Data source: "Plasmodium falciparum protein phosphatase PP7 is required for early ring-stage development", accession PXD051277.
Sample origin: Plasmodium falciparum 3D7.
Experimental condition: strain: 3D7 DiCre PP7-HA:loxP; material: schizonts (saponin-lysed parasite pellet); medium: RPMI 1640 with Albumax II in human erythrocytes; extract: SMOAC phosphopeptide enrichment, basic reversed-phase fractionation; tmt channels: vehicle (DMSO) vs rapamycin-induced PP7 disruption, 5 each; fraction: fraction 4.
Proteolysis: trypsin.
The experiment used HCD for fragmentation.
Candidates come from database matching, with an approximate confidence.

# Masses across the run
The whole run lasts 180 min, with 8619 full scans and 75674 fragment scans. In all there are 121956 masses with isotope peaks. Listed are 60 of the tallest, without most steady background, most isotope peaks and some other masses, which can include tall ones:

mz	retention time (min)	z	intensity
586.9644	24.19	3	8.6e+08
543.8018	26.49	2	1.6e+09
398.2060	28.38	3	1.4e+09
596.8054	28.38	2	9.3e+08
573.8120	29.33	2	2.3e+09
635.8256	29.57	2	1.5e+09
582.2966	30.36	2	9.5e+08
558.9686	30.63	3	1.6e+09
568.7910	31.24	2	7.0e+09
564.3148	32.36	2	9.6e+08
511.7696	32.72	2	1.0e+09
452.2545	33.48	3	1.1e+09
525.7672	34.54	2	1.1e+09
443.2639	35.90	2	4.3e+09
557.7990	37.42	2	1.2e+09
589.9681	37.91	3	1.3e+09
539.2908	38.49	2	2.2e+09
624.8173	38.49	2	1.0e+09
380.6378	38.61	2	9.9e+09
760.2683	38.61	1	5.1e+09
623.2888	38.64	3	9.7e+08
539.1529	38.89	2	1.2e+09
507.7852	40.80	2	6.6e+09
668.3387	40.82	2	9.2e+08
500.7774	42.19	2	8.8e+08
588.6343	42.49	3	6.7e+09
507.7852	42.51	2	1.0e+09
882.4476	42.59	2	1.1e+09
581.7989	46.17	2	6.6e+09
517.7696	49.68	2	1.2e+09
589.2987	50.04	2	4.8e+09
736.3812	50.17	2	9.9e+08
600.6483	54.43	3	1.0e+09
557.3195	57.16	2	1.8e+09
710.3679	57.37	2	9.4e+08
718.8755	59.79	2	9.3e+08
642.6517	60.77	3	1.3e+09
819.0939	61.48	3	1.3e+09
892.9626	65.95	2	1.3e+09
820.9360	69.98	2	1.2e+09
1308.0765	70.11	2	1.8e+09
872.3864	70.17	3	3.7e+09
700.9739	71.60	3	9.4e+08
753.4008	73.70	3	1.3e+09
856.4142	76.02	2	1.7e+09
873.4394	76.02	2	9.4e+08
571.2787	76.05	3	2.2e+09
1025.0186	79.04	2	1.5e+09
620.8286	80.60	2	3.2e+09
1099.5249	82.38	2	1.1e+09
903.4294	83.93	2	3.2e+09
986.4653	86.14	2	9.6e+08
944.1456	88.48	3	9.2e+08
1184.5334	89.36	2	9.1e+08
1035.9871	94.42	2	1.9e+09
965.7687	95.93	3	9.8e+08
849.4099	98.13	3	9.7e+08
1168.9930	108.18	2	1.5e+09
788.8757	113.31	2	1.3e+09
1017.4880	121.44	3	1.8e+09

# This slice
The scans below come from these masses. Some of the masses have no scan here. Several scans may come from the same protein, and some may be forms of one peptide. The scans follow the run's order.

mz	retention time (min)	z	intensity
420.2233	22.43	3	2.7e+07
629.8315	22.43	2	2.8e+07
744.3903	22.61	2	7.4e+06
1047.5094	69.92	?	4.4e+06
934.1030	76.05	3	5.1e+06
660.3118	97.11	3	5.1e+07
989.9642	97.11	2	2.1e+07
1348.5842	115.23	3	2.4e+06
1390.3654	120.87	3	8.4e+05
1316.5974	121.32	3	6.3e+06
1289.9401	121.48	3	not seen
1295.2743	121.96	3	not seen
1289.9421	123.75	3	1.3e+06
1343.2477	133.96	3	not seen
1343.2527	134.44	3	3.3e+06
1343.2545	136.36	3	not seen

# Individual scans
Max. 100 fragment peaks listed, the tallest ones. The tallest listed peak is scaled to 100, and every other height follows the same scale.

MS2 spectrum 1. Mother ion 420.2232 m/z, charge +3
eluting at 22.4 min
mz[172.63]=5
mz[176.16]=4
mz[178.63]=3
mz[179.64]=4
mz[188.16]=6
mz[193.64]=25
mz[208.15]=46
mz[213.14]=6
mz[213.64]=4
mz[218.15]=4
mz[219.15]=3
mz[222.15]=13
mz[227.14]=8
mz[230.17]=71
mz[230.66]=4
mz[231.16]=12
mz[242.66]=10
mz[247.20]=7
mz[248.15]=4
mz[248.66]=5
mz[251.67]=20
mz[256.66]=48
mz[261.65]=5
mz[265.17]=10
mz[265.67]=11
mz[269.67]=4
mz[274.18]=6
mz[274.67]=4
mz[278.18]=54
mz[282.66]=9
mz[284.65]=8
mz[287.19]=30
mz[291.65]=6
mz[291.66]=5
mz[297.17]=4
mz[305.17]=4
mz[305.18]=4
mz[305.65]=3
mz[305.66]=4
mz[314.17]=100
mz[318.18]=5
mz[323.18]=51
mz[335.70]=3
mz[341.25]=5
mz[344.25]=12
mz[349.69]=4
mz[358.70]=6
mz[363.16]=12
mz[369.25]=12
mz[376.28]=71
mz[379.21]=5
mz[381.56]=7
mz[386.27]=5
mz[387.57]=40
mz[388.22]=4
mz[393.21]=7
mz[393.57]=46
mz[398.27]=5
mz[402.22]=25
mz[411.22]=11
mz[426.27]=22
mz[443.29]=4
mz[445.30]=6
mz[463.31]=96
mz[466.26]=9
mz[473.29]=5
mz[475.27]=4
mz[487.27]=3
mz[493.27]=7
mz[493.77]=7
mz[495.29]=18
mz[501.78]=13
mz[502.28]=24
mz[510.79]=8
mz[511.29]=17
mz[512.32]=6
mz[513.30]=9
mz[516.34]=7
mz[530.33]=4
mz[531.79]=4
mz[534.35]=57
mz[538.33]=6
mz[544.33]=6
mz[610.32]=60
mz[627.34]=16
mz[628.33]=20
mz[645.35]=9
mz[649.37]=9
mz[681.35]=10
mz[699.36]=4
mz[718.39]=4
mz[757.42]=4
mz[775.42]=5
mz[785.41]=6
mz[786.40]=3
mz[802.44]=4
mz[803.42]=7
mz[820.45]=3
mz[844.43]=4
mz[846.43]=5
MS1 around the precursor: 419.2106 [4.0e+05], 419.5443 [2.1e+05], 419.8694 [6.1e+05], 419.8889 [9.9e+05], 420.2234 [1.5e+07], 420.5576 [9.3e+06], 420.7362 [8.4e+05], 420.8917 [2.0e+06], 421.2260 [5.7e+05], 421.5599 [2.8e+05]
Match: [+229.1629]-RGS[+79.9663]DASK[+229.1629]
Chance of being right: 99%
Fragment matches: b4-H3PO4++ at 314.17, y2+ at 463.31, y1+ at 376.28, intact tag at 230.17, y3+ at 534.35, b3-H3PO4++ at 256.66, p-H3PO4+++ at 387.57, b1++ at 193.64, b2-NH3+ at 426.27, b4-H3PO4+ at 627.34, b2++ at 222.15, b4++ at 363.16, y4+ at 649.37, b6-H3PO4++ at 393.21, y3-H2O+ at 516.34, y2-H2O+ at 445.30, b6-H3PO4+ at 785.41, b3-H3PO4+ at 512.32, b1+ at 386.27, y6-H3PO4+ at 775.42, b2+ at 443.29, b5-H3PO4++ at 349.69, y5-H3PO4+ at 718.39, b2-NH3++ at 213.64, b3++ at 305.65

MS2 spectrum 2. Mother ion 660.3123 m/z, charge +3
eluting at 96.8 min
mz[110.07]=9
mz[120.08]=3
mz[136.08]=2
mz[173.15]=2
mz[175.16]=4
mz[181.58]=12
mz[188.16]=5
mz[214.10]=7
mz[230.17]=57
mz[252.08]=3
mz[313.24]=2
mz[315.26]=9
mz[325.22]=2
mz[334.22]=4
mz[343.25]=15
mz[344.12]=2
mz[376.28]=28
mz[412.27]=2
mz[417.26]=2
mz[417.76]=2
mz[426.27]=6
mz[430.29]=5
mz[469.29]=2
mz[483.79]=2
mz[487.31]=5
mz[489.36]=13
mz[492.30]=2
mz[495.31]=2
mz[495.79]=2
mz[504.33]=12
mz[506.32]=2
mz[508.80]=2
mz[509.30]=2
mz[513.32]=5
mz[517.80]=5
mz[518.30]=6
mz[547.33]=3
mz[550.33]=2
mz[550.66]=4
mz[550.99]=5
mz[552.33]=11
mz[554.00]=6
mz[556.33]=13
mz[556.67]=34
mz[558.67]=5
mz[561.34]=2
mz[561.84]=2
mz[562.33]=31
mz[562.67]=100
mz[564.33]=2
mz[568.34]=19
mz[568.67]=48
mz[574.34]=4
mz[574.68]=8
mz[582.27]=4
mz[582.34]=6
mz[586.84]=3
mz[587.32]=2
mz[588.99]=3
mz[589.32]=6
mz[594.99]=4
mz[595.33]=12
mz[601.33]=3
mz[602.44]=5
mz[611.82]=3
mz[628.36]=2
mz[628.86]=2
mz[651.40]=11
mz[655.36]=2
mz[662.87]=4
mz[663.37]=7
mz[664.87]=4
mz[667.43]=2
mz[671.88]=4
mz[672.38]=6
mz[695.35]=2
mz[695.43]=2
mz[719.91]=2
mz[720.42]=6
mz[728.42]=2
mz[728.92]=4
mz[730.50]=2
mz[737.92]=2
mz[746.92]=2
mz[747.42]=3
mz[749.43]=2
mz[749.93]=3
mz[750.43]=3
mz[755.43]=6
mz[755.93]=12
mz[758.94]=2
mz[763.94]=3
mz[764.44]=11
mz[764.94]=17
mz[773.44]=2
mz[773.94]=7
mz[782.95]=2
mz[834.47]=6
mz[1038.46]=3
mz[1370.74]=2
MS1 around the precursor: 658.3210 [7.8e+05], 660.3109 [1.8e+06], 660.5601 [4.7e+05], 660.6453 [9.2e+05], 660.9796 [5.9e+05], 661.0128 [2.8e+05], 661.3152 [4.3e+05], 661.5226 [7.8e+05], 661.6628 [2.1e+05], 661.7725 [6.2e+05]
Match: [+229.1629]-LST[+79.9663]S[+79.9663]LRNS[+79.9663]FQK[+229.1629]
Chance of being right: 95%
Fragment matches: intact tag at 230.17, y1+ at 376.28, b1+ at 343.25, y2+ at 504.33, y7-H3PO4++ at 552.33, y3+ at 651.40, a1+ at 315.26, y4-H3PO4+ at 720.42, y5-H3PO4+ at 834.47, b2+ at 430.29, y2-NH3+ at 487.31, b3-H3PO4+ at 513.32, imm. F at 120.08, b2-H2O+ at 412.27, y6-H3PO4++ at 495.79

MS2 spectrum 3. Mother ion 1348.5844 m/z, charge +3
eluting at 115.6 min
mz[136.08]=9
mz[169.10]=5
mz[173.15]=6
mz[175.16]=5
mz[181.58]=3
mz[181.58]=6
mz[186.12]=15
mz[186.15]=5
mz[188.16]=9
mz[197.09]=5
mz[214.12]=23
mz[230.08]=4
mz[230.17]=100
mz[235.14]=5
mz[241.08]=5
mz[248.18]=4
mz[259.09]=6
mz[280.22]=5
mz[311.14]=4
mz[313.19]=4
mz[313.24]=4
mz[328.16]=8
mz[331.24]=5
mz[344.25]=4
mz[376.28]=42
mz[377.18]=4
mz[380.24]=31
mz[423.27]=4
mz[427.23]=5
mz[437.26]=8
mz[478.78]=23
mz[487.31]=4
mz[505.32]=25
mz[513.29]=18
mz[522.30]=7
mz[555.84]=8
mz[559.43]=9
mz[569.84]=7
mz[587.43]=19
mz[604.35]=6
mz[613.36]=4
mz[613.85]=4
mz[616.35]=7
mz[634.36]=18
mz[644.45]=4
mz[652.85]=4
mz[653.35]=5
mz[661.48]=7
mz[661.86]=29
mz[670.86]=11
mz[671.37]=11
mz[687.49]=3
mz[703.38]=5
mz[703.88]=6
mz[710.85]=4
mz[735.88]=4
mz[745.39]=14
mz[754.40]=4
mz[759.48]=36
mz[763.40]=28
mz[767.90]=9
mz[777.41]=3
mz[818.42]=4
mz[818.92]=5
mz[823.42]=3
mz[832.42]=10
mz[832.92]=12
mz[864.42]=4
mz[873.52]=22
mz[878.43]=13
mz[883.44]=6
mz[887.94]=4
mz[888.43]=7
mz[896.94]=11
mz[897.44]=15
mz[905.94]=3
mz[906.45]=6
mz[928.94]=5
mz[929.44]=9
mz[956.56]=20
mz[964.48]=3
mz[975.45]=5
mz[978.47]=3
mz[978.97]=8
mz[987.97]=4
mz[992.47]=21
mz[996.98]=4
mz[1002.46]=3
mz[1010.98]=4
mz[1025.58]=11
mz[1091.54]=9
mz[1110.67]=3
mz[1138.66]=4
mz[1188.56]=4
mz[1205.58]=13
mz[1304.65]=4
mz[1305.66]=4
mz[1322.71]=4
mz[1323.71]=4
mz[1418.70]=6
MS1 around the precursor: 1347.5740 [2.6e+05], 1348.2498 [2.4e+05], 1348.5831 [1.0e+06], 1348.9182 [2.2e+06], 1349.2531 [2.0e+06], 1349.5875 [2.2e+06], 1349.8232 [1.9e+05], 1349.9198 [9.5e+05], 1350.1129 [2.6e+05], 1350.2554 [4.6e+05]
Match: [+229.1629]-K[+229.1629]GDNT[+79.9663]SLS[+79.9663]DM[+15.9949]EEEY[+79.9663]VNVNVNVNDEEEK[+229.1629]
Chance of being right: 75%
Next best: [+229.1629]-K[+229.1629]GDNT[+79.9663]S[+79.9663]LS[+79.9663]DM[+15.9949]EEEYVNVNVNVNDEEEK[+229.1629], probability 10%; [+229.1629]-K[+229.1629]GDNTS[+79.9663]LS[+79.9663]DM[+15.9949]EEEY[+79.9663]VNVNVNVNDEEEK[+229.1629], probability 5%
Fragment matches under the best match: intact tag at 230.17, y1+ at 376.28, b3+ at 759.48, b3++ at 380.24, y4+ at 763.40, y2+ at 505.32, b5-H3PO4++ at 478.78, int(VN) at 214.12, b4+ at 873.52, y6+ at 992.47, b5-H3PO4+ at 956.56, b1+ at 587.43, y3+ at 634.36, int(VN-CO) at 186.12, y4-H2O+ at 745.39, y8+ at 1205.58, y5+ at 878.43, a1+ at 559.43, imm. Y at 136.08, y7+ at 1091.54, int(NVN) at 328.16, b4++ at 437.26, b6-H3PO4++ at 522.30, y3-H2O+ at 616.35, y10+ at 1418.70, int(EE) at 259.09, int(VNVN) at 427.23, y6-NH3+ at 975.45, int(EE-H2O) at 241.08, y9+ isotope at 1305.66, int(VNV) at 313.19, y8-NH3+ at 1188.56, y9+ at 1304.65, b2+ at 644.45, y2-H2O+ at 487.31, int(DN) at 230.08

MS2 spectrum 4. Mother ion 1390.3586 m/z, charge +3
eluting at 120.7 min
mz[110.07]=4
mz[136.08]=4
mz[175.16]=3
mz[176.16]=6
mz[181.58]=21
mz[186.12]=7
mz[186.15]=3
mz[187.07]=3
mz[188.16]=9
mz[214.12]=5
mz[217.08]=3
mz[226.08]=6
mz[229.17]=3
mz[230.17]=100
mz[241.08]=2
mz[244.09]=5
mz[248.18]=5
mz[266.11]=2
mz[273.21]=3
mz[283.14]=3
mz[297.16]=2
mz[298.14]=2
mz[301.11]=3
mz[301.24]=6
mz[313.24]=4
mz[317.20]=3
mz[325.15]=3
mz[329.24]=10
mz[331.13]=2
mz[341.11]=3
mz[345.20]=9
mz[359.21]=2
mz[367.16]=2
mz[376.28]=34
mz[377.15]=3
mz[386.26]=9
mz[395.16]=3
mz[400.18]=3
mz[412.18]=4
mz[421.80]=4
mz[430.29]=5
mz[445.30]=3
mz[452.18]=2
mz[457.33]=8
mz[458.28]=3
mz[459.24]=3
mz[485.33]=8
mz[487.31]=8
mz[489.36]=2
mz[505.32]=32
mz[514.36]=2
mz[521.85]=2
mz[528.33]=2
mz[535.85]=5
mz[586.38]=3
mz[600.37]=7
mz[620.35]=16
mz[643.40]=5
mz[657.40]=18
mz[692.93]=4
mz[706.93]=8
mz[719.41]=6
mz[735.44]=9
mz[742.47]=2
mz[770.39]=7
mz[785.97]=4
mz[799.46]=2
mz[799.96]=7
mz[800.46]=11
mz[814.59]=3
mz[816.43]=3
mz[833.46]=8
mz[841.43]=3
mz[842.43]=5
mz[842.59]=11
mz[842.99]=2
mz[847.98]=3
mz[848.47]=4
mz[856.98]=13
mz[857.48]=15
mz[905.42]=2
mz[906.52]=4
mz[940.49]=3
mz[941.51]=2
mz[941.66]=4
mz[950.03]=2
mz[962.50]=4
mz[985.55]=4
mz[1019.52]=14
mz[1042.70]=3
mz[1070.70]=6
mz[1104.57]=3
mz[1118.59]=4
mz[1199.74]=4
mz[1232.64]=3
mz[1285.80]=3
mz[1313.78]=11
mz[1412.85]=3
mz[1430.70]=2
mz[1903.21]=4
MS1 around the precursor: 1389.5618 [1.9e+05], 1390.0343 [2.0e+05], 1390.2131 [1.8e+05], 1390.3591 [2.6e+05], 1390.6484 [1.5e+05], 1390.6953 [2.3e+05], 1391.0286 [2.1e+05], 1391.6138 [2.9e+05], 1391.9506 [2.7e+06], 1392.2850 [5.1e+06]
Match: [+229.1629]-VGVK[+229.1629]VEENVGENVSENVGENVS[+79.9663]ENVGENVDEK[+229.1629] at M+1
Chance of being right: 95%
Fragment matches: intact tag at 230.17, y1+ at 376.28, y2+ at 505.32, b8++ at 657.40, y3+ at 620.35, b12++ isotope at 857.48, y7+ at 1019.52, b12++ at 856.98, b4+ at 842.59, b11++ isotope at 800.46, b8+ at 1313.78, b1+ at 329.24, b2+ at 386.26, b10++ at 735.44, a3+ at 457.33, y5+ at 833.46, b9++ at 706.93, y2-H2O+ at 487.31, b3+ at 485.33, b11++ at 799.96, int(NV-CO) at 186.12, b7++ at 600.37, a1+ at 301.24, b6+ at 1070.70, int(EN-H2O) at 226.08, y4+ at 719.41, int(NV) at 214.12, int(EN) at 244.09, b6++ at 535.85, b4++ at 421.80, b13++ at 906.52, b12-NH3++ at 848.47, b5+ at 941.66, y8+ at 1118.59, y6+ at 962.50, b7+ at 1199.74, int(K[+229.1629]VE) at 586.38, int(GEN) at 301.11, a8+ at 1285.80, b12-H2O++ at 847.98, y9+ at 1232.64, int(SE) at 217.08, a4+ at 814.59, int(GE) at 187.07, b9+ at 1412.85, y5-NH3+ at 816.43, int(ENVG) at 400.18, a6+ at 1042.70, int(GVK[+229.1629]) at 514.36, int(SEN) at 331.13, b14-NH3++ at 941.51, y11-H3PO4+ at 1430.70, b14++ at 950.03

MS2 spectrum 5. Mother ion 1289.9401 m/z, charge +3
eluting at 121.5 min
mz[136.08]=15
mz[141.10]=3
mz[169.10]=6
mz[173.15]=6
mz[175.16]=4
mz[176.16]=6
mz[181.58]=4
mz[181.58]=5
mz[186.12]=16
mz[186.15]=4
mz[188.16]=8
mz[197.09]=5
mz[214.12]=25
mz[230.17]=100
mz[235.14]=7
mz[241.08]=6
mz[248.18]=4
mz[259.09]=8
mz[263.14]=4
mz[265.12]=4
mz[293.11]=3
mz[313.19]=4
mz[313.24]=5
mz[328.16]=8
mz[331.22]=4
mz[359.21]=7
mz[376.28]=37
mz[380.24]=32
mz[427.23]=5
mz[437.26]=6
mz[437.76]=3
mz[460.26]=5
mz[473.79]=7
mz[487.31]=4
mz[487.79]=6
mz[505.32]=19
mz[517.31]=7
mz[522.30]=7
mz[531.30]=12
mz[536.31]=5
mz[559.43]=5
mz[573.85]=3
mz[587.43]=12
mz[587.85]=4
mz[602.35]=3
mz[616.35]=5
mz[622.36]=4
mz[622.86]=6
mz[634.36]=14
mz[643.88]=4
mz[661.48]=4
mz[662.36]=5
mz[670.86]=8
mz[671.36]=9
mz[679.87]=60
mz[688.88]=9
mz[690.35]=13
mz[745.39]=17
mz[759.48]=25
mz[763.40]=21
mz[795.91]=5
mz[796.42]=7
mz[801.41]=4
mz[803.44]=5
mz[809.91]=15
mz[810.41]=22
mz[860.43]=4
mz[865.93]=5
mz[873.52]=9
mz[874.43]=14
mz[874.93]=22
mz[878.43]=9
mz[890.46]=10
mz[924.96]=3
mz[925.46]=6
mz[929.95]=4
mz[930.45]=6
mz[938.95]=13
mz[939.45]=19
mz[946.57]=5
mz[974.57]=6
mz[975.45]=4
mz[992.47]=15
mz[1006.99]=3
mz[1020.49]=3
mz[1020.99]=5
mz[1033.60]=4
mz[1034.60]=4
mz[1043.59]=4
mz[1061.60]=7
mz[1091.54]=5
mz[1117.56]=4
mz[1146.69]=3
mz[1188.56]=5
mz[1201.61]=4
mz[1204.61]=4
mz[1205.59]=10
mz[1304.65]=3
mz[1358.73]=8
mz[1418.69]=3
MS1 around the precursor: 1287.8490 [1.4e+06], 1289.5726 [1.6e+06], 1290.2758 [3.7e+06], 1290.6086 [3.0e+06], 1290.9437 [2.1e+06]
Match: [+229.1629]-K[+229.1629]GDNTSLS[+79.9663]DMEEEYVNVNVNVNDEEEK[+229.1629]
Chance of being right: 98%
Fragment matches: intact tag at 230.17, b9-H3PO4++ at 679.87, y1+ at 376.28, b3++ at 380.24, b3+ at 759.48, int(VN) at 214.12, b11-H3PO4++ isotope at 810.41, b12-H3PO4++ isotope at 874.93, y4+ at 763.40, b13-H3PO4++ isotope at 939.45, y2+ at 505.32, y4-H2O+ at 745.39, int(VN-CO) at 186.12, b11-H3PO4++ at 809.91, y6+ at 992.47, imm. Y at 136.08, b12-H3PO4++ at 874.43, y3+ at 634.36, b13-H3PO4++ at 938.95, b1+ at 587.43, b6++ at 531.30, y8+ at 1205.59, b4+ at 873.52, y5+ at 878.43, b9-H3PO4+ at 1358.73, int(NVN) at 328.16, int(EE) at 259.09, b6+ at 1061.60, b6-H2O++ at 522.30, int(YV-CO) at 235.14, b5+ at 974.57, b4++ at 437.26, int(EE-H2O) at 241.08, b8-H3PO4++ isotope at 622.86, b5++ at 487.79, y7+ at 1091.54, a5+ at 946.57, b14-H3PO4++ isotope at 1020.99, a1+ at 559.43, int(VNVN) at 427.23, y8-NH3+ at 1188.56, y3-H2O+ at 616.35, y6-NH3+ at 975.45, b8-H3PO4++ at 622.36, b6-H2O+ at 1043.59, int(EY-CO) at 265.12, int(VNV) at 313.19, int(YV) at 263.14, y2-H2O+ at 487.31, a6+ isotope at 1034.60, b7++ at 587.85, a6+ at 1033.60, int(EY) at 293.11, y10+ at 1418.69, b14-H3PO4++ at 1020.49, y9+ at 1304.65

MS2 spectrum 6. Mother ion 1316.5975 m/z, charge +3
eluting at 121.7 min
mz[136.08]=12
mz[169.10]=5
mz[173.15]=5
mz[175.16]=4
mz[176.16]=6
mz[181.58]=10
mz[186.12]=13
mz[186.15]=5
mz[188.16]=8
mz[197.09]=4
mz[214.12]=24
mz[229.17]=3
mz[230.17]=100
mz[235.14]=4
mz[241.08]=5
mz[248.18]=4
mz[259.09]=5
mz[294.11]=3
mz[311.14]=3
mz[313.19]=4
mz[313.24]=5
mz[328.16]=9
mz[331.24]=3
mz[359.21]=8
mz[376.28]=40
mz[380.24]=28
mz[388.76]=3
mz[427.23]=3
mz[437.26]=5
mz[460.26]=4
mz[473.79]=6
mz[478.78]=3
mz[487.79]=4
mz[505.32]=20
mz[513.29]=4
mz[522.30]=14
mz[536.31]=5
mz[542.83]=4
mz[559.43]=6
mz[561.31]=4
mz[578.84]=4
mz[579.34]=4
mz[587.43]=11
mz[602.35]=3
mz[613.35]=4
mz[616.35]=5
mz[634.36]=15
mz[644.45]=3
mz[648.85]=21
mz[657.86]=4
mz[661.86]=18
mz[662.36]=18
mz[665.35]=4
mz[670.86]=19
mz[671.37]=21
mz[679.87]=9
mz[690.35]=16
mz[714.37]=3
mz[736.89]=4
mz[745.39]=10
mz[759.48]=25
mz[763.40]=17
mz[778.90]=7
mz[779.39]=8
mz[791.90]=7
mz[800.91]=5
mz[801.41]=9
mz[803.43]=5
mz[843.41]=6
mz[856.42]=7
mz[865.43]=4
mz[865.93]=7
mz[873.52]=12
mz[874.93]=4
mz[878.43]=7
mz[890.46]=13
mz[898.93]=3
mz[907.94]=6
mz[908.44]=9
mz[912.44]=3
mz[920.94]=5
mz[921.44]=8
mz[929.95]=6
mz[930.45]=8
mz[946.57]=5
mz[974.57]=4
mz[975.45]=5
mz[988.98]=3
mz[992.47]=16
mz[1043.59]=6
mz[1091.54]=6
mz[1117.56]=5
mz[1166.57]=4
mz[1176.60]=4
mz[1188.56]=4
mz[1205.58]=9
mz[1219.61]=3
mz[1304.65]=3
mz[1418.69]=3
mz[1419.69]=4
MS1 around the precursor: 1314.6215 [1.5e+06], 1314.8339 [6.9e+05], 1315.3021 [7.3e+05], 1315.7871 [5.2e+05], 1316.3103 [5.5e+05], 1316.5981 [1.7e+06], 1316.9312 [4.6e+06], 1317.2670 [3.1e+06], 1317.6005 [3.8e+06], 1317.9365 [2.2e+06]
Relative to scan 5, the neutral mass is about 79.97 Da heavier. Recurring here: scan 5's y3+, y4+, y5+, y6+, y7+, y8+, y9+ and y10+.
Match: [+229.1629]-K[+229.1629]GDNTS[+79.9663]LSDMEEEY[+79.9663]VNVNVNVNDEEEK[+229.1629]
Chance of being right: 85%
Next best: [+229.1629]-K[+229.1629]GDNTS[+79.9663]LS[+79.9663]DMEEEYVNVNVNVNDEEEK[+229.1629], probability 15%
Fragment matches under the best match: intact tag at 230.17, y1+ at 376.28, b3++ at 380.24, b3+ at 759.48, y2+ at 505.32, y4+ at 763.40, y6+ at 992.47, y3+ at 634.36, b6-H3PO4++ at 522.30, b4+ at 873.52, imm. Y at 136.08, b1+ at 587.43, y4-H2O+ at 745.39, y8+ at 1205.58, b9-H3PO4++ at 679.87, int(NVN) at 328.16, y5+ at 878.43, b6-H3PO4+ at 1043.59, a1+ at 559.43, y7+ at 1091.54, y3-H2O+ at 616.35, a5+ at 946.57, b4++ at 437.26, y6-NH3+ at 975.45, b7-H3PO4++ isotope at 579.34, b5++ at 487.79, b5+ at 974.57, y10+ isotope at 1419.69, b7-H3PO4++ at 578.84, y8-NH3+ at 1188.56, int(VNV) at 313.19, b5-H2O++ at 478.78, int(VNVN) at 427.23, b2+ at 644.45, y9+ at 1304.65, y10+ at 1418.69

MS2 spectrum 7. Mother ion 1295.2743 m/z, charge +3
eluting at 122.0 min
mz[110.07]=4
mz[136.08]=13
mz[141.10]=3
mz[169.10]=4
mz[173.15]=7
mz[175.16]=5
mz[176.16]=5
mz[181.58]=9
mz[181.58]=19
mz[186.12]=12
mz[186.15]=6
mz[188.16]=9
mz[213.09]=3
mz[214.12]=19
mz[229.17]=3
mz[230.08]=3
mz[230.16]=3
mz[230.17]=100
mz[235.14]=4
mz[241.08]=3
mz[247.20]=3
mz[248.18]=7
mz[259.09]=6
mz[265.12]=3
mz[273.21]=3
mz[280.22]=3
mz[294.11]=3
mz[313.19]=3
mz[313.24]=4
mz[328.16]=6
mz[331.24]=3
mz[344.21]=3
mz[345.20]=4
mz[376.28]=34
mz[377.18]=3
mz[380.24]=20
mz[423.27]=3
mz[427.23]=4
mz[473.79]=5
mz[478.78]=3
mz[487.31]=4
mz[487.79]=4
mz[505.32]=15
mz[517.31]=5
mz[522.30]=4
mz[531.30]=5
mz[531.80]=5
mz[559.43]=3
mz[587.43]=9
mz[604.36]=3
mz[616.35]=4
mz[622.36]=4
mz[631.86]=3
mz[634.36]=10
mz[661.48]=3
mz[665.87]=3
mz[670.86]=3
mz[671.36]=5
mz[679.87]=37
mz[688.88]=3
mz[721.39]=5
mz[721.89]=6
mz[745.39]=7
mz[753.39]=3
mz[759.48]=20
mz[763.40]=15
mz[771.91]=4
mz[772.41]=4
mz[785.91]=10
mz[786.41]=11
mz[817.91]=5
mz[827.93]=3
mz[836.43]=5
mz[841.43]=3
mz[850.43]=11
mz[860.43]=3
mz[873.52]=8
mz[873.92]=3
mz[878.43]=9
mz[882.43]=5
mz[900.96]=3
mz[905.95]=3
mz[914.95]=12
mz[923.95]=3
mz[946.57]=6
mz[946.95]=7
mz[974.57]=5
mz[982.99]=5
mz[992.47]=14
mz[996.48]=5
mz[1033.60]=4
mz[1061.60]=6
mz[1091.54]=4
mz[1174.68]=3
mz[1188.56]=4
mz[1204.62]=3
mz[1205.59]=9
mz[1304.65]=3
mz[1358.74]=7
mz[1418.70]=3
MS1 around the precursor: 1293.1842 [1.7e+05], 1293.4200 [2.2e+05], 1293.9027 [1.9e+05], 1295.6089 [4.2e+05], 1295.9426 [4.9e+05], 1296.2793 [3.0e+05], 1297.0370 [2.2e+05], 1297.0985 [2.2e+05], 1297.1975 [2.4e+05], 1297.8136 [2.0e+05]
Compared with scan 5, the neutral mass is about 16.00 Da heavier. Recurring here: scan 5's y3+, y4+, y5+, y6+, y7+, y8+, y9+ and y10+.
Match: [+229.1629]-K[+229.1629]GDNTSLS[+79.9663]DM[+15.9949]EEEYVNVNVNVNDEEEK[+229.1629]
Chance of being right: 98%
Fragment matches: intact tag at 230.17, b9-H3PO4++ at 679.87, y1+ at 376.28, b3+ at 759.48, b3++ at 380.24, int(VN) at 214.12, y2+ at 505.32, y4+ at 763.40, y6+ at 992.47, imm. Y at 136.08, int(VN-CO) at 186.12, y3+ at 634.36, y5+ at 878.43, b1+ at 587.43, y8+ at 1205.59, b4+ at 873.52, y4-H2O+ at 745.39, b9-H3PO4+ at 1358.74, b13-H3PO4++ at 946.95, int(EE) at 259.09, b6+ at 1061.60, a5+ at 946.57, int(NVN) at 328.16, b6++ isotope at 531.80, b6++ at 531.30, b5+ at 974.57, b11-H3PO4++ at 817.91, b12-H3PO4++ at 882.43, b6-H2O++ at 522.30, b5++ at 487.79, y2-H2O+ at 487.31, y7+ at 1091.54, a6+ at 1033.60, y3-H2O+ at 616.35, y8-NH3+ at 1188.56, b8-H3PO4++ at 622.36, int(VNVN) at 427.23, a1+ at 559.43, int(EE-H2O) at 241.08, b7+ at 1174.68, y10+ at 1418.70, b5-H2O++ at 478.78, int(YVN) at 377.18, y5-H2O+ at 860.43, int(DN) at 230.08, b10-H3PO4++ at 753.39, y9+ at 1304.65, int(VNV) at 313.19

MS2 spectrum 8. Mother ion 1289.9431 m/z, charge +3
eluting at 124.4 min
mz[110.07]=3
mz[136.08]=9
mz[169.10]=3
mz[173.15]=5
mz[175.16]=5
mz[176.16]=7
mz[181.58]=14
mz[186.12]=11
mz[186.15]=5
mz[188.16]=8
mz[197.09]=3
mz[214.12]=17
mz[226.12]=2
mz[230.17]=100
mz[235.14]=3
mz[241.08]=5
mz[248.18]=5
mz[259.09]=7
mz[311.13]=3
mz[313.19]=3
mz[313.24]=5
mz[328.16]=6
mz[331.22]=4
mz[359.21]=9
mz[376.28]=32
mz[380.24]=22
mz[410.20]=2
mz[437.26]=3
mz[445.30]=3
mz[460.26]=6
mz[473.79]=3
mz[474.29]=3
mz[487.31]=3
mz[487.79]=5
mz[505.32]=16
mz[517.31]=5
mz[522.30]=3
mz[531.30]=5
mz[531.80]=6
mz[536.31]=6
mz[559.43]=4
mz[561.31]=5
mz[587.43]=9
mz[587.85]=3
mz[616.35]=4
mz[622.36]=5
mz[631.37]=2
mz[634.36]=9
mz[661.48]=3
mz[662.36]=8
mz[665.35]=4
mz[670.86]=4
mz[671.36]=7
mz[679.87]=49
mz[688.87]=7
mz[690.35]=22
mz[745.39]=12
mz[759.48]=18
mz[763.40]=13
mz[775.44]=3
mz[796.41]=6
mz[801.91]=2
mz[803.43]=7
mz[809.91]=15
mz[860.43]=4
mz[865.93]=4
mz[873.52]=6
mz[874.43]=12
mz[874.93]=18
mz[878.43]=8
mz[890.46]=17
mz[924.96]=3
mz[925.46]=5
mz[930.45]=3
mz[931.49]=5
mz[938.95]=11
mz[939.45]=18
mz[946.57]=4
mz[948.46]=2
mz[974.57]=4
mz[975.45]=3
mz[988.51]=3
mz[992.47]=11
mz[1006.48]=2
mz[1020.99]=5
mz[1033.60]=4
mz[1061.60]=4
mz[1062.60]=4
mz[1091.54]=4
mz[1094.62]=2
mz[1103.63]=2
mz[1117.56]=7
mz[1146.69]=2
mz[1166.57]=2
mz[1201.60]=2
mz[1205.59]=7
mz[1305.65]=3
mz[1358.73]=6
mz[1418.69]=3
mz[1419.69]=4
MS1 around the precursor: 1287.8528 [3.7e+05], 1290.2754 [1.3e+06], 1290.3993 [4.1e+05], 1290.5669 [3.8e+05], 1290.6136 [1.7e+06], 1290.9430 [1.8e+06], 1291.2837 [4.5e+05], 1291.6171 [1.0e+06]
Same precursor as scan 5, but 3 min later. Recurring here: that scan's y2+, y3+, y4+, y5+, y6+, y7+, y8+ and y10+.
Match: [+229.1629]-K[+229.1629]GDNTSLS[+79.9663]DMEEEYVNVNVNVNDEEEK[+229.1629]
Chance of being right: 99%
Fragment matches: intact tag at 230.17, b9-H3PO4++ at 679.87, y1+ at 376.28, b3++ at 380.24, b13-H3PO4++ isotope at 939.45, b12-H3PO4++ isotope at 874.93, b3+ at 759.48, int(VN) at 214.12, y2+ at 505.32, b11-H3PO4++ at 809.91, y4+ at 763.40, y4-H2O+ at 745.39, b12-H3PO4++ at 874.43, y6+ at 992.47, b13-H3PO4++ at 938.95, int(VN-CO) at 186.12, b1+ at 587.43, imm. Y at 136.08, y3+ at 634.36, y5+ at 878.43, y8+ at 1205.59, int(EE) at 259.09, int(NVN) at 328.16, b9-H3PO4+ at 1358.73, b4+ at 873.52, b6++ isotope at 531.80, b6++ at 531.30, int(EE-H2O) at 241.08, b5++ at 487.79, b8-H3PO4++ at 622.36, b5+ at 974.57, b6+ isotope at 1062.60, b6+ at 1061.60, y7+ at 1091.54, a1+ at 559.43, y10+ isotope at 1419.69, a5+ at 946.57, y3-H2O+ at 616.35, a6+ at 1033.60, b4++ at 437.26, y10+ at 1418.69, b6-H2O++ at 522.30, y6-NH3+ at 975.45, b7++ at 587.85, y2-H2O+ at 487.31, int(VNV) at 313.19

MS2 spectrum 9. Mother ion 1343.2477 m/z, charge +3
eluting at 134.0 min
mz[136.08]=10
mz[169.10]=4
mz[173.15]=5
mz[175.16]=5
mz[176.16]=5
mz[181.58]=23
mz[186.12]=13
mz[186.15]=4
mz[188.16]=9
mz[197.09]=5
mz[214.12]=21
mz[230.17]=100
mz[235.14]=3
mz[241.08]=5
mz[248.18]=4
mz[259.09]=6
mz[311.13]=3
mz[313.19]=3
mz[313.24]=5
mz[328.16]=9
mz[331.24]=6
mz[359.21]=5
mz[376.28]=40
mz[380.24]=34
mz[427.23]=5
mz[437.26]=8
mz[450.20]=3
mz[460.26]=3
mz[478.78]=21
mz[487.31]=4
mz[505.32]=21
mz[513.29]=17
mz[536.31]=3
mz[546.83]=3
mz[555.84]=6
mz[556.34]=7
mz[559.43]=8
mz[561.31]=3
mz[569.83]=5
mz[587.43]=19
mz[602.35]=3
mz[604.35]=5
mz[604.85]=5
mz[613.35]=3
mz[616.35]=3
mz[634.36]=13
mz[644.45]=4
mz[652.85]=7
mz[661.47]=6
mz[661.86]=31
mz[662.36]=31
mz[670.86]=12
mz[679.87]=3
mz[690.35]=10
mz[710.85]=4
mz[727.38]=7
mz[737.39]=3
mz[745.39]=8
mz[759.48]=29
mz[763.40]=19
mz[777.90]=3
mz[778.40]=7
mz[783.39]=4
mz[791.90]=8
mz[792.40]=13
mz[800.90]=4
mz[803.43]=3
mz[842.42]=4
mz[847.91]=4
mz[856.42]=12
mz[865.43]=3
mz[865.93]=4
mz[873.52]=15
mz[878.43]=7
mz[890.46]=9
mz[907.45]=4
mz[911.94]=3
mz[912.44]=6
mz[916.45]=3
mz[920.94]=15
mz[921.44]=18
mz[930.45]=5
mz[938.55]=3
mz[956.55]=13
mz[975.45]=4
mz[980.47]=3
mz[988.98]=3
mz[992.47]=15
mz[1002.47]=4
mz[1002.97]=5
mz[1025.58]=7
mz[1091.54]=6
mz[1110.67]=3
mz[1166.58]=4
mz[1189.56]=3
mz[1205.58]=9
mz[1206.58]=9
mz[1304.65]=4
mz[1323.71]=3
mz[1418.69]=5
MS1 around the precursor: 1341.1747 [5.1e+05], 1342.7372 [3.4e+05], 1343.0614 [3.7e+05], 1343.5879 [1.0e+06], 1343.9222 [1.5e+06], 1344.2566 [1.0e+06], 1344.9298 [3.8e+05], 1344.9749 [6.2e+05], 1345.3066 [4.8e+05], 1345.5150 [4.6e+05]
Against scan 6, this peptide measures about 79.95 Da heavier. The peaks in common include scan 6's y3+, y4+, y5+, y6+, y7+, y8+, y9+ and y10+.
Match: [+229.1629]-K[+229.1629]GDNT[+79.9663]S[+79.9663]LS[+79.9663]DMEEEYVNVNVNVNDEEEK[+229.1629]
Chance of being right: 55%
Next best: [+229.1629]-K[+229.1629]GDNT[+79.9663]SLS[+79.9663]DMEEEY[+79.9663]VNVNVNVNDEEEK[+229.1629], probability 25%; [+229.1629]-K[+229.1629]GDNT[+79.9663]S[+79.9663]LSDMEEEY[+79.9663]VNVNVNVNDEEEK[+229.1629], probability 15%
Fragment matches under the best match: intact tag at 230.17, y1+ at 376.28, b3++ at 380.24, b3+ at 759.48, b5-H3PO4++ at 478.78, y2+ at 505.32, b1+ at 587.43, y4+ at 763.40, y6+ at 992.47, b4+ at 873.52, b5-H3PO4+ at 956.55, y3+ at 634.36, imm. Y at 136.08, int(NVN) at 328.16, y8+ isotope at 1206.58, y8+ at 1205.58, y4-H2O+ at 745.39, b4++ at 437.26, a1+ at 559.43, y5+ at 878.43, y7+ at 1091.54, y10+ at 1418.69, int(VNVN) at 427.23, y6-NH3+ at 975.45, y9+ at 1304.65, b2+ at 644.45, y2-H2O+ at 487.31, int(VNV) at 313.19, y3-H2O+ at 616.35

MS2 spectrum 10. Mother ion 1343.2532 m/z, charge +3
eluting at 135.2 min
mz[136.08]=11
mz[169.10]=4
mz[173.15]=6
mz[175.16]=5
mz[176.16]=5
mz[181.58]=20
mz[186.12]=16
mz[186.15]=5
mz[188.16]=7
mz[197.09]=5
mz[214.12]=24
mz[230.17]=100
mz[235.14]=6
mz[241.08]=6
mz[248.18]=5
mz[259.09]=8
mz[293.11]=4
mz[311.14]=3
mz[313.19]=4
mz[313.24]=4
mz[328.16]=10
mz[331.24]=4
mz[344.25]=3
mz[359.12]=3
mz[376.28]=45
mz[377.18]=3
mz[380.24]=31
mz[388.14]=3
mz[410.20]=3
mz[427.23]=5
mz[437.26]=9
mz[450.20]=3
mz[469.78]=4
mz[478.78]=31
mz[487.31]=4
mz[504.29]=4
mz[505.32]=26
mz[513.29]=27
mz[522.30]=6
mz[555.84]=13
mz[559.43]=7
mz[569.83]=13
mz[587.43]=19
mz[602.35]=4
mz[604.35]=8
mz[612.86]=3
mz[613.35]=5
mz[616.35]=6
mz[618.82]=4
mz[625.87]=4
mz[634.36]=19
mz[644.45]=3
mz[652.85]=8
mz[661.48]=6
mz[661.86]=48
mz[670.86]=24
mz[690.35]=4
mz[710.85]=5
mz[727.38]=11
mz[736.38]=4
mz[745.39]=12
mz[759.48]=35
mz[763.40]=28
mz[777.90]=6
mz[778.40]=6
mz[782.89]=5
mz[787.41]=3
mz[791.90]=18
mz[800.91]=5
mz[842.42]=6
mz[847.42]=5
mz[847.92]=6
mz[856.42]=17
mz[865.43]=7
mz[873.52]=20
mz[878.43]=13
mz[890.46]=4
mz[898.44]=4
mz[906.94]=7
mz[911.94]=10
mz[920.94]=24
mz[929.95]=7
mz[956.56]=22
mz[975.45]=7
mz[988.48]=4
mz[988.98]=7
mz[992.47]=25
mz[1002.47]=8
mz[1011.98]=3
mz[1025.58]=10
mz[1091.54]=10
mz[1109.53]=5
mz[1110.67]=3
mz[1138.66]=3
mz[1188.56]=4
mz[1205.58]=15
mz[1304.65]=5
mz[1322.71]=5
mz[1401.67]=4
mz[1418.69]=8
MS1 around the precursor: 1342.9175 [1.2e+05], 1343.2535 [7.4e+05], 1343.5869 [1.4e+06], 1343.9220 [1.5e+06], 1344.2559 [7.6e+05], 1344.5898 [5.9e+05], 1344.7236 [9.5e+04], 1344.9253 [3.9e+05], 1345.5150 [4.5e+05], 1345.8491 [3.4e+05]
Match: [+229.1629]-K[+229.1629]GDNT[+79.9663]SLS[+79.9663]DMEEEY[+79.9663]VNVNVNVNDEEEK[+229.1629]
Chance of being right: 50%
Next best: [+229.1629]-K[+229.1629]GDNT[+79.9663]S[+79.9663]LS[+79.9663]DMEEEYVNVNVNVNDEEEK[+229.1629], probability 35%; [+229.1629]-K[+229.1629]GDNT[+79.9663]S[+79.9663]LSDMEEEY[+79.9663]VNVNVNVNDEEEK[+229.1629], probability 10%
Fragment matches under the best match: intact tag at 230.17, y1+ at 376.28, b3+ at 759.48, b3++ at 380.24, b5-H3PO4++ at 478.78, y4+ at 763.40, y2+ at 505.32, y6+ at 992.47, b5-H3PO4+ at 956.56, b4+ at 873.52, y3+ at 634.36, b1+ at 587.43, y8+ at 1205.58, y5+ at 878.43, y4-H2O+ at 745.39, imm. Y at 136.08, y7+ at 1091.54, int(NVN) at 328.16, b4++ at 437.26, y10+ at 1418.69, a1+ at 559.43, y6-NH3+ at 975.45, b6-H3PO4++ at 522.30, y3-H2O+ at 616.35, y9+ at 1304.65, int(VNVN) at 427.23, y8-NH3+ at 1188.56, y10-NH3+ at 1401.67, b7-H2O++ at 618.82, int(VNV) at 313.19, y2-H2O+ at 487.31, b2+ at 644.45, int(EEE) at 388.14, int(NDE) at 359.12

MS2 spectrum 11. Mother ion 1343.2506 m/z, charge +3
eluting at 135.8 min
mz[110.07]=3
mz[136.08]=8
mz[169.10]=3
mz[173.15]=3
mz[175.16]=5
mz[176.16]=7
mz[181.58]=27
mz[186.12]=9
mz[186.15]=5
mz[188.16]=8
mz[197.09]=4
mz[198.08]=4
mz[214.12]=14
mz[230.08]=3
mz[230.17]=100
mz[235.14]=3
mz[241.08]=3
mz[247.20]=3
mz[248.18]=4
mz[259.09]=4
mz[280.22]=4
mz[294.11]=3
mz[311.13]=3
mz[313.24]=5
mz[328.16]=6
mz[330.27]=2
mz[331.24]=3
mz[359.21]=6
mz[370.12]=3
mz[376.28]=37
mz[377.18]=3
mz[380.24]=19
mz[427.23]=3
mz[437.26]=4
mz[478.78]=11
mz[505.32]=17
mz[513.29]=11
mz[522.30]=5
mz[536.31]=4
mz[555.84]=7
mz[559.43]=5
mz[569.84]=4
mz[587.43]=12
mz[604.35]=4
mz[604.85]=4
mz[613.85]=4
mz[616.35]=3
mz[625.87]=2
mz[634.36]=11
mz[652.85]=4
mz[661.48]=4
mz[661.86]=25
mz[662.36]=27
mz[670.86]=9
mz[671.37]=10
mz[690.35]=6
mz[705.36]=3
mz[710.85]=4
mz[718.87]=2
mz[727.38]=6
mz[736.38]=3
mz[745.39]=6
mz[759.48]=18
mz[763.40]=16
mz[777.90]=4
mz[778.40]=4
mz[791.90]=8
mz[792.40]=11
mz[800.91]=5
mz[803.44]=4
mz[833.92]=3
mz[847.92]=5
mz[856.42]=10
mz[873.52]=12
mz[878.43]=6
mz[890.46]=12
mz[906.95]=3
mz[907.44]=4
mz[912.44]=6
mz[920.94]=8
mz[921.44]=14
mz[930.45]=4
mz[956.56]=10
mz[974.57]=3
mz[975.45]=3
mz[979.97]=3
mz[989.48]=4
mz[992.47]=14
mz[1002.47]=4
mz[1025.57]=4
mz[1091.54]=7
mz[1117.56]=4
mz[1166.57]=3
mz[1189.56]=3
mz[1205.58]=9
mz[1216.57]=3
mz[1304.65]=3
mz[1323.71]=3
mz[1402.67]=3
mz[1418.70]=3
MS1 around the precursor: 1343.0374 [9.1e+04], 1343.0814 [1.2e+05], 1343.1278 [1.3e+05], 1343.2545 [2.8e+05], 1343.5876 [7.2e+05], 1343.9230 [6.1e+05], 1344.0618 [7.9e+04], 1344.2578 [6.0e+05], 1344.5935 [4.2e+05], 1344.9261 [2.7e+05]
Compared with scan 6, the neutral mass is about 79.96 Da heavier. Shared peaks include that scan's y3+, y4+, y5+, y6+, y7+, y8+, y9+ and y10+.
Match: [+229.1629]-K[+229.1629]GDNT[+79.9663]SLS[+79.9663]DMEEEY[+79.9663]VNVNVNVNDEEEK[+229.1629]
Chance of being right: 60%
Next best: [+229.1629]-K[+229.1629]GDNTS[+79.9663]LS[+79.9663]DMEEEY[+79.9663]VNVNVNVNDEEEK[+229.1629], probability 20%; [+229.1629]-K[+229.1629]GDNT[+79.9663]S[+79.9663]LS[+79.9663]DMEEEYVNVNVNVNDEEEK[+229.1629], probability 10%
Fragment matches under the best match: intact tag at 230.17, y1+ at 376.28, b3++ at 380.24, b3+ at 759.48, y2+ at 505.32, y4+ at 763.40, y6+ at 992.47, b1+ at 587.43, b4+ at 873.52, b5-H3PO4++ at 478.78, y3+ at 634.36, b5-H3PO4+ at 956.56, y8+ at 1205.58, imm. Y at 136.08, y7+ at 1091.54, y5+ at 878.43, int(NVN) at 328.16, y4-H2O+ at 745.39, a1+ at 559.43, b6-H3PO4++ at 522.30, b4++ at 437.26, y9+ at 1304.65, y10+ at 1418.70, y3-H2O+ at 616.35, y6-NH3+ at 975.45, int(VNVN) at 427.23

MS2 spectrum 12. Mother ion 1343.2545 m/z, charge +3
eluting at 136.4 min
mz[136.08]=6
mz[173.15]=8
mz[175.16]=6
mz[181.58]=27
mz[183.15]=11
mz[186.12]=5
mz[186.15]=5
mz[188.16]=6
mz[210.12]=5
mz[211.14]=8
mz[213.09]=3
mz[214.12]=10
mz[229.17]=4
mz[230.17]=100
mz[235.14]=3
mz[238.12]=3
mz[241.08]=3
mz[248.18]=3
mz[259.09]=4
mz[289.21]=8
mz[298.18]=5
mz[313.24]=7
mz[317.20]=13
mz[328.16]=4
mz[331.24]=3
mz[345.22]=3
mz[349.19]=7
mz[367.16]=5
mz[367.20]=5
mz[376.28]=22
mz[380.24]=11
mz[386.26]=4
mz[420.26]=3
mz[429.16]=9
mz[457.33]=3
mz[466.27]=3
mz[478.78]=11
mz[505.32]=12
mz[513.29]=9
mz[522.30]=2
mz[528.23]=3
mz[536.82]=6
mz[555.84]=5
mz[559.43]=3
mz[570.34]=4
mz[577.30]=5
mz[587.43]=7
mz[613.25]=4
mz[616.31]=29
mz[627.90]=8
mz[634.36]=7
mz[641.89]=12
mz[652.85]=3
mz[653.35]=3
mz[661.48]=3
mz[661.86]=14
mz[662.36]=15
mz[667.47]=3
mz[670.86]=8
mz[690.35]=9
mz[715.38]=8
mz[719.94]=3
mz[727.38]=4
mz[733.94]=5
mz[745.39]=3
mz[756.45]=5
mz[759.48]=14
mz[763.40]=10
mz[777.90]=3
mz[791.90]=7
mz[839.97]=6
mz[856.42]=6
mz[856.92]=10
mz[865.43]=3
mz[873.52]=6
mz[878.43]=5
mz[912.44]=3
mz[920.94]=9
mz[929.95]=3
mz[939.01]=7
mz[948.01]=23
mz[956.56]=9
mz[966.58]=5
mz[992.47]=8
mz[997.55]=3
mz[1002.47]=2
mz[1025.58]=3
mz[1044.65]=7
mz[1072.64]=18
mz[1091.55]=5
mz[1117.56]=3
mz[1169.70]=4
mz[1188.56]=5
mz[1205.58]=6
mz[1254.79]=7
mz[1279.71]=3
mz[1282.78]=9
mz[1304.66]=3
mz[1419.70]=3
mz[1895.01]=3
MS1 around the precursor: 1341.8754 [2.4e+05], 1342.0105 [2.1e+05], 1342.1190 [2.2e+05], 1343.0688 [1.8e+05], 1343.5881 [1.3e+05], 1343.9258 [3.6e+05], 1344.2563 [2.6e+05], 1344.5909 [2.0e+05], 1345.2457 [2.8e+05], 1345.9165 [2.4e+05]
Compared with scan 6, the neutral mass is about 79.97 Da heavier. The peaks in common include that scan's y2+, y3+, y4+, y5+, y6+, y7+, y8+ and y9+.
Match: [+229.1629]-K[+229.1629]GDNT[+79.9663]SLS[+79.9663]DMEEEY[+79.9663]VNVNVNVNDEEEK[+229.1629]
Chance of being right: 60%
Next best: [+229.1629]-K[+229.1629]GDNT[+79.9663]S[+79.9663]LS[+79.9663]DMEEEYVNVNVNVNDEEEK[+229.1629], probability 25%; [+229.1629]-K[+229.1629]GDNT[+79.9663]S[+79.9663]LSDMEEEY[+79.9663]VNVNVNVNDEEEK[+229.1629], probability 10%
Fragment matches under the best match: intact tag at 230.17, y1+ at 376.28, b3+ at 759.48, y2+ at 505.32, b5-H3PO4++ at 478.78, b3++ at 380.24, y4+ at 763.40, b5-H3PO4+ at 956.56, y6+ at 992.47, b1+ at 587.43, y3+ at 634.36, imm. Y at 136.08, y8+ at 1205.58, b4+ at 873.52, y8-NH3+ at 1188.56, y5+ at 878.43, y7+ at 1091.55, int(NVN) at 328.16, a1+ at 559.43, y4-H2O+ at 745.39, y9+ at 1304.66, b6-H3PO4++ at 522.30

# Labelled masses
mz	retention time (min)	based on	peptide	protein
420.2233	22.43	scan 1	[+229.1629]-RGS[+79.9663]DASK[+229.1629]	Myosin E, putative (C6KSY1)
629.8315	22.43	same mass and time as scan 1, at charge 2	[+229.1629]-RGS[+79.9663]DASK[+229.1629]	Myosin E, putative (C6KSY1)
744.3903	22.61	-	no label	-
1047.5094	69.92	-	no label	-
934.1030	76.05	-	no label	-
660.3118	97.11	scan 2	[+229.1629]-LST[+79.9663]S[+79.9663]LRNS[+79.9663]FQK[+229.1629]	Myosin E, putative (C6KSY1)
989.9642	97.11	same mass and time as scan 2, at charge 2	[+229.1629]-LST[+79.9663]S[+79.9663]LRNS[+79.9663]FQK[+229.1629]	Myosin E, putative (C6KSY1)
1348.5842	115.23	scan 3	[+229.1629]-K[+229.1629]GDNT[+79.9663]SLS[+79.9663]DM[+15.9949]EEEY[+79.9663]VNVNVNVNDEEEK[+229.1629] (site uncertain)	Myosin E, putative (C6KSY1)
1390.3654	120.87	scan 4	[+229.1629]-VGVK[+229.1629]VEENVGENVSENVGENVS[+79.9663]ENVGENVDEK[+229.1629] at M+1	Myosin E, putative (C6KSY1)
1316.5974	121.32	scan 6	[+229.1629]-K[+229.1629]GDNTS[+79.9663]LSDMEEEY[+79.9663]VNVNVNVNDEEEK[+229.1629] (site uncertain)	Myosin E, putative (C6KSY1)
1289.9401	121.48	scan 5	[+229.1629]-K[+229.1629]GDNTSLS[+79.9663]DMEEEYVNVNVNVNDEEEK[+229.1629]	Myosin E, putative (C6KSY1)
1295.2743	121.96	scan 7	[+229.1629]-K[+229.1629]GDNTSLS[+79.9663]DM[+15.9949]EEEYVNVNVNVNDEEEK[+229.1629]	Myosin E, putative (C6KSY1)
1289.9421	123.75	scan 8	[+229.1629]-K[+229.1629]GDNTSLS[+79.9663]DMEEEYVNVNVNVNDEEEK[+229.1629]	Myosin E, putative (C6KSY1)
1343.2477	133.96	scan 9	[+229.1629]-K[+229.1629]GDNT[+79.9663]S[+79.9663]LS[+79.9663]DMEEEYVNVNVNVNDEEEK[+229.1629] (site uncertain)	Myosin E, putative (C6KSY1)
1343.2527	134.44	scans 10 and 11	[+229.1629]-K[+229.1629]GDNT[+79.9663]SLS[+79.9663]DMEEEY[+79.9663]VNVNVNVNDEEEK[+229.1629] (site uncertain)	Myosin E, putative (C6KSY1)
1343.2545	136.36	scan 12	[+229.1629]-K[+229.1629]GDNT[+79.9663]SLS[+79.9663]DMEEEY[+79.9663]VNVNVNVNDEEEK[+229.1629] (site uncertain)	Myosin E, putative (C6KSY1)

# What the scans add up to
- Scans 1, 2, 3, 4, 5, 6, 7, 8, 9, 10, 11 and 12: 4 peptides of Myosin E, putative (PF3D7_0613900, C6KSY1). These scans cover residues 1031-1057, 1081-1091, 1136-1167 and 1235-1241 of its 2153 residues.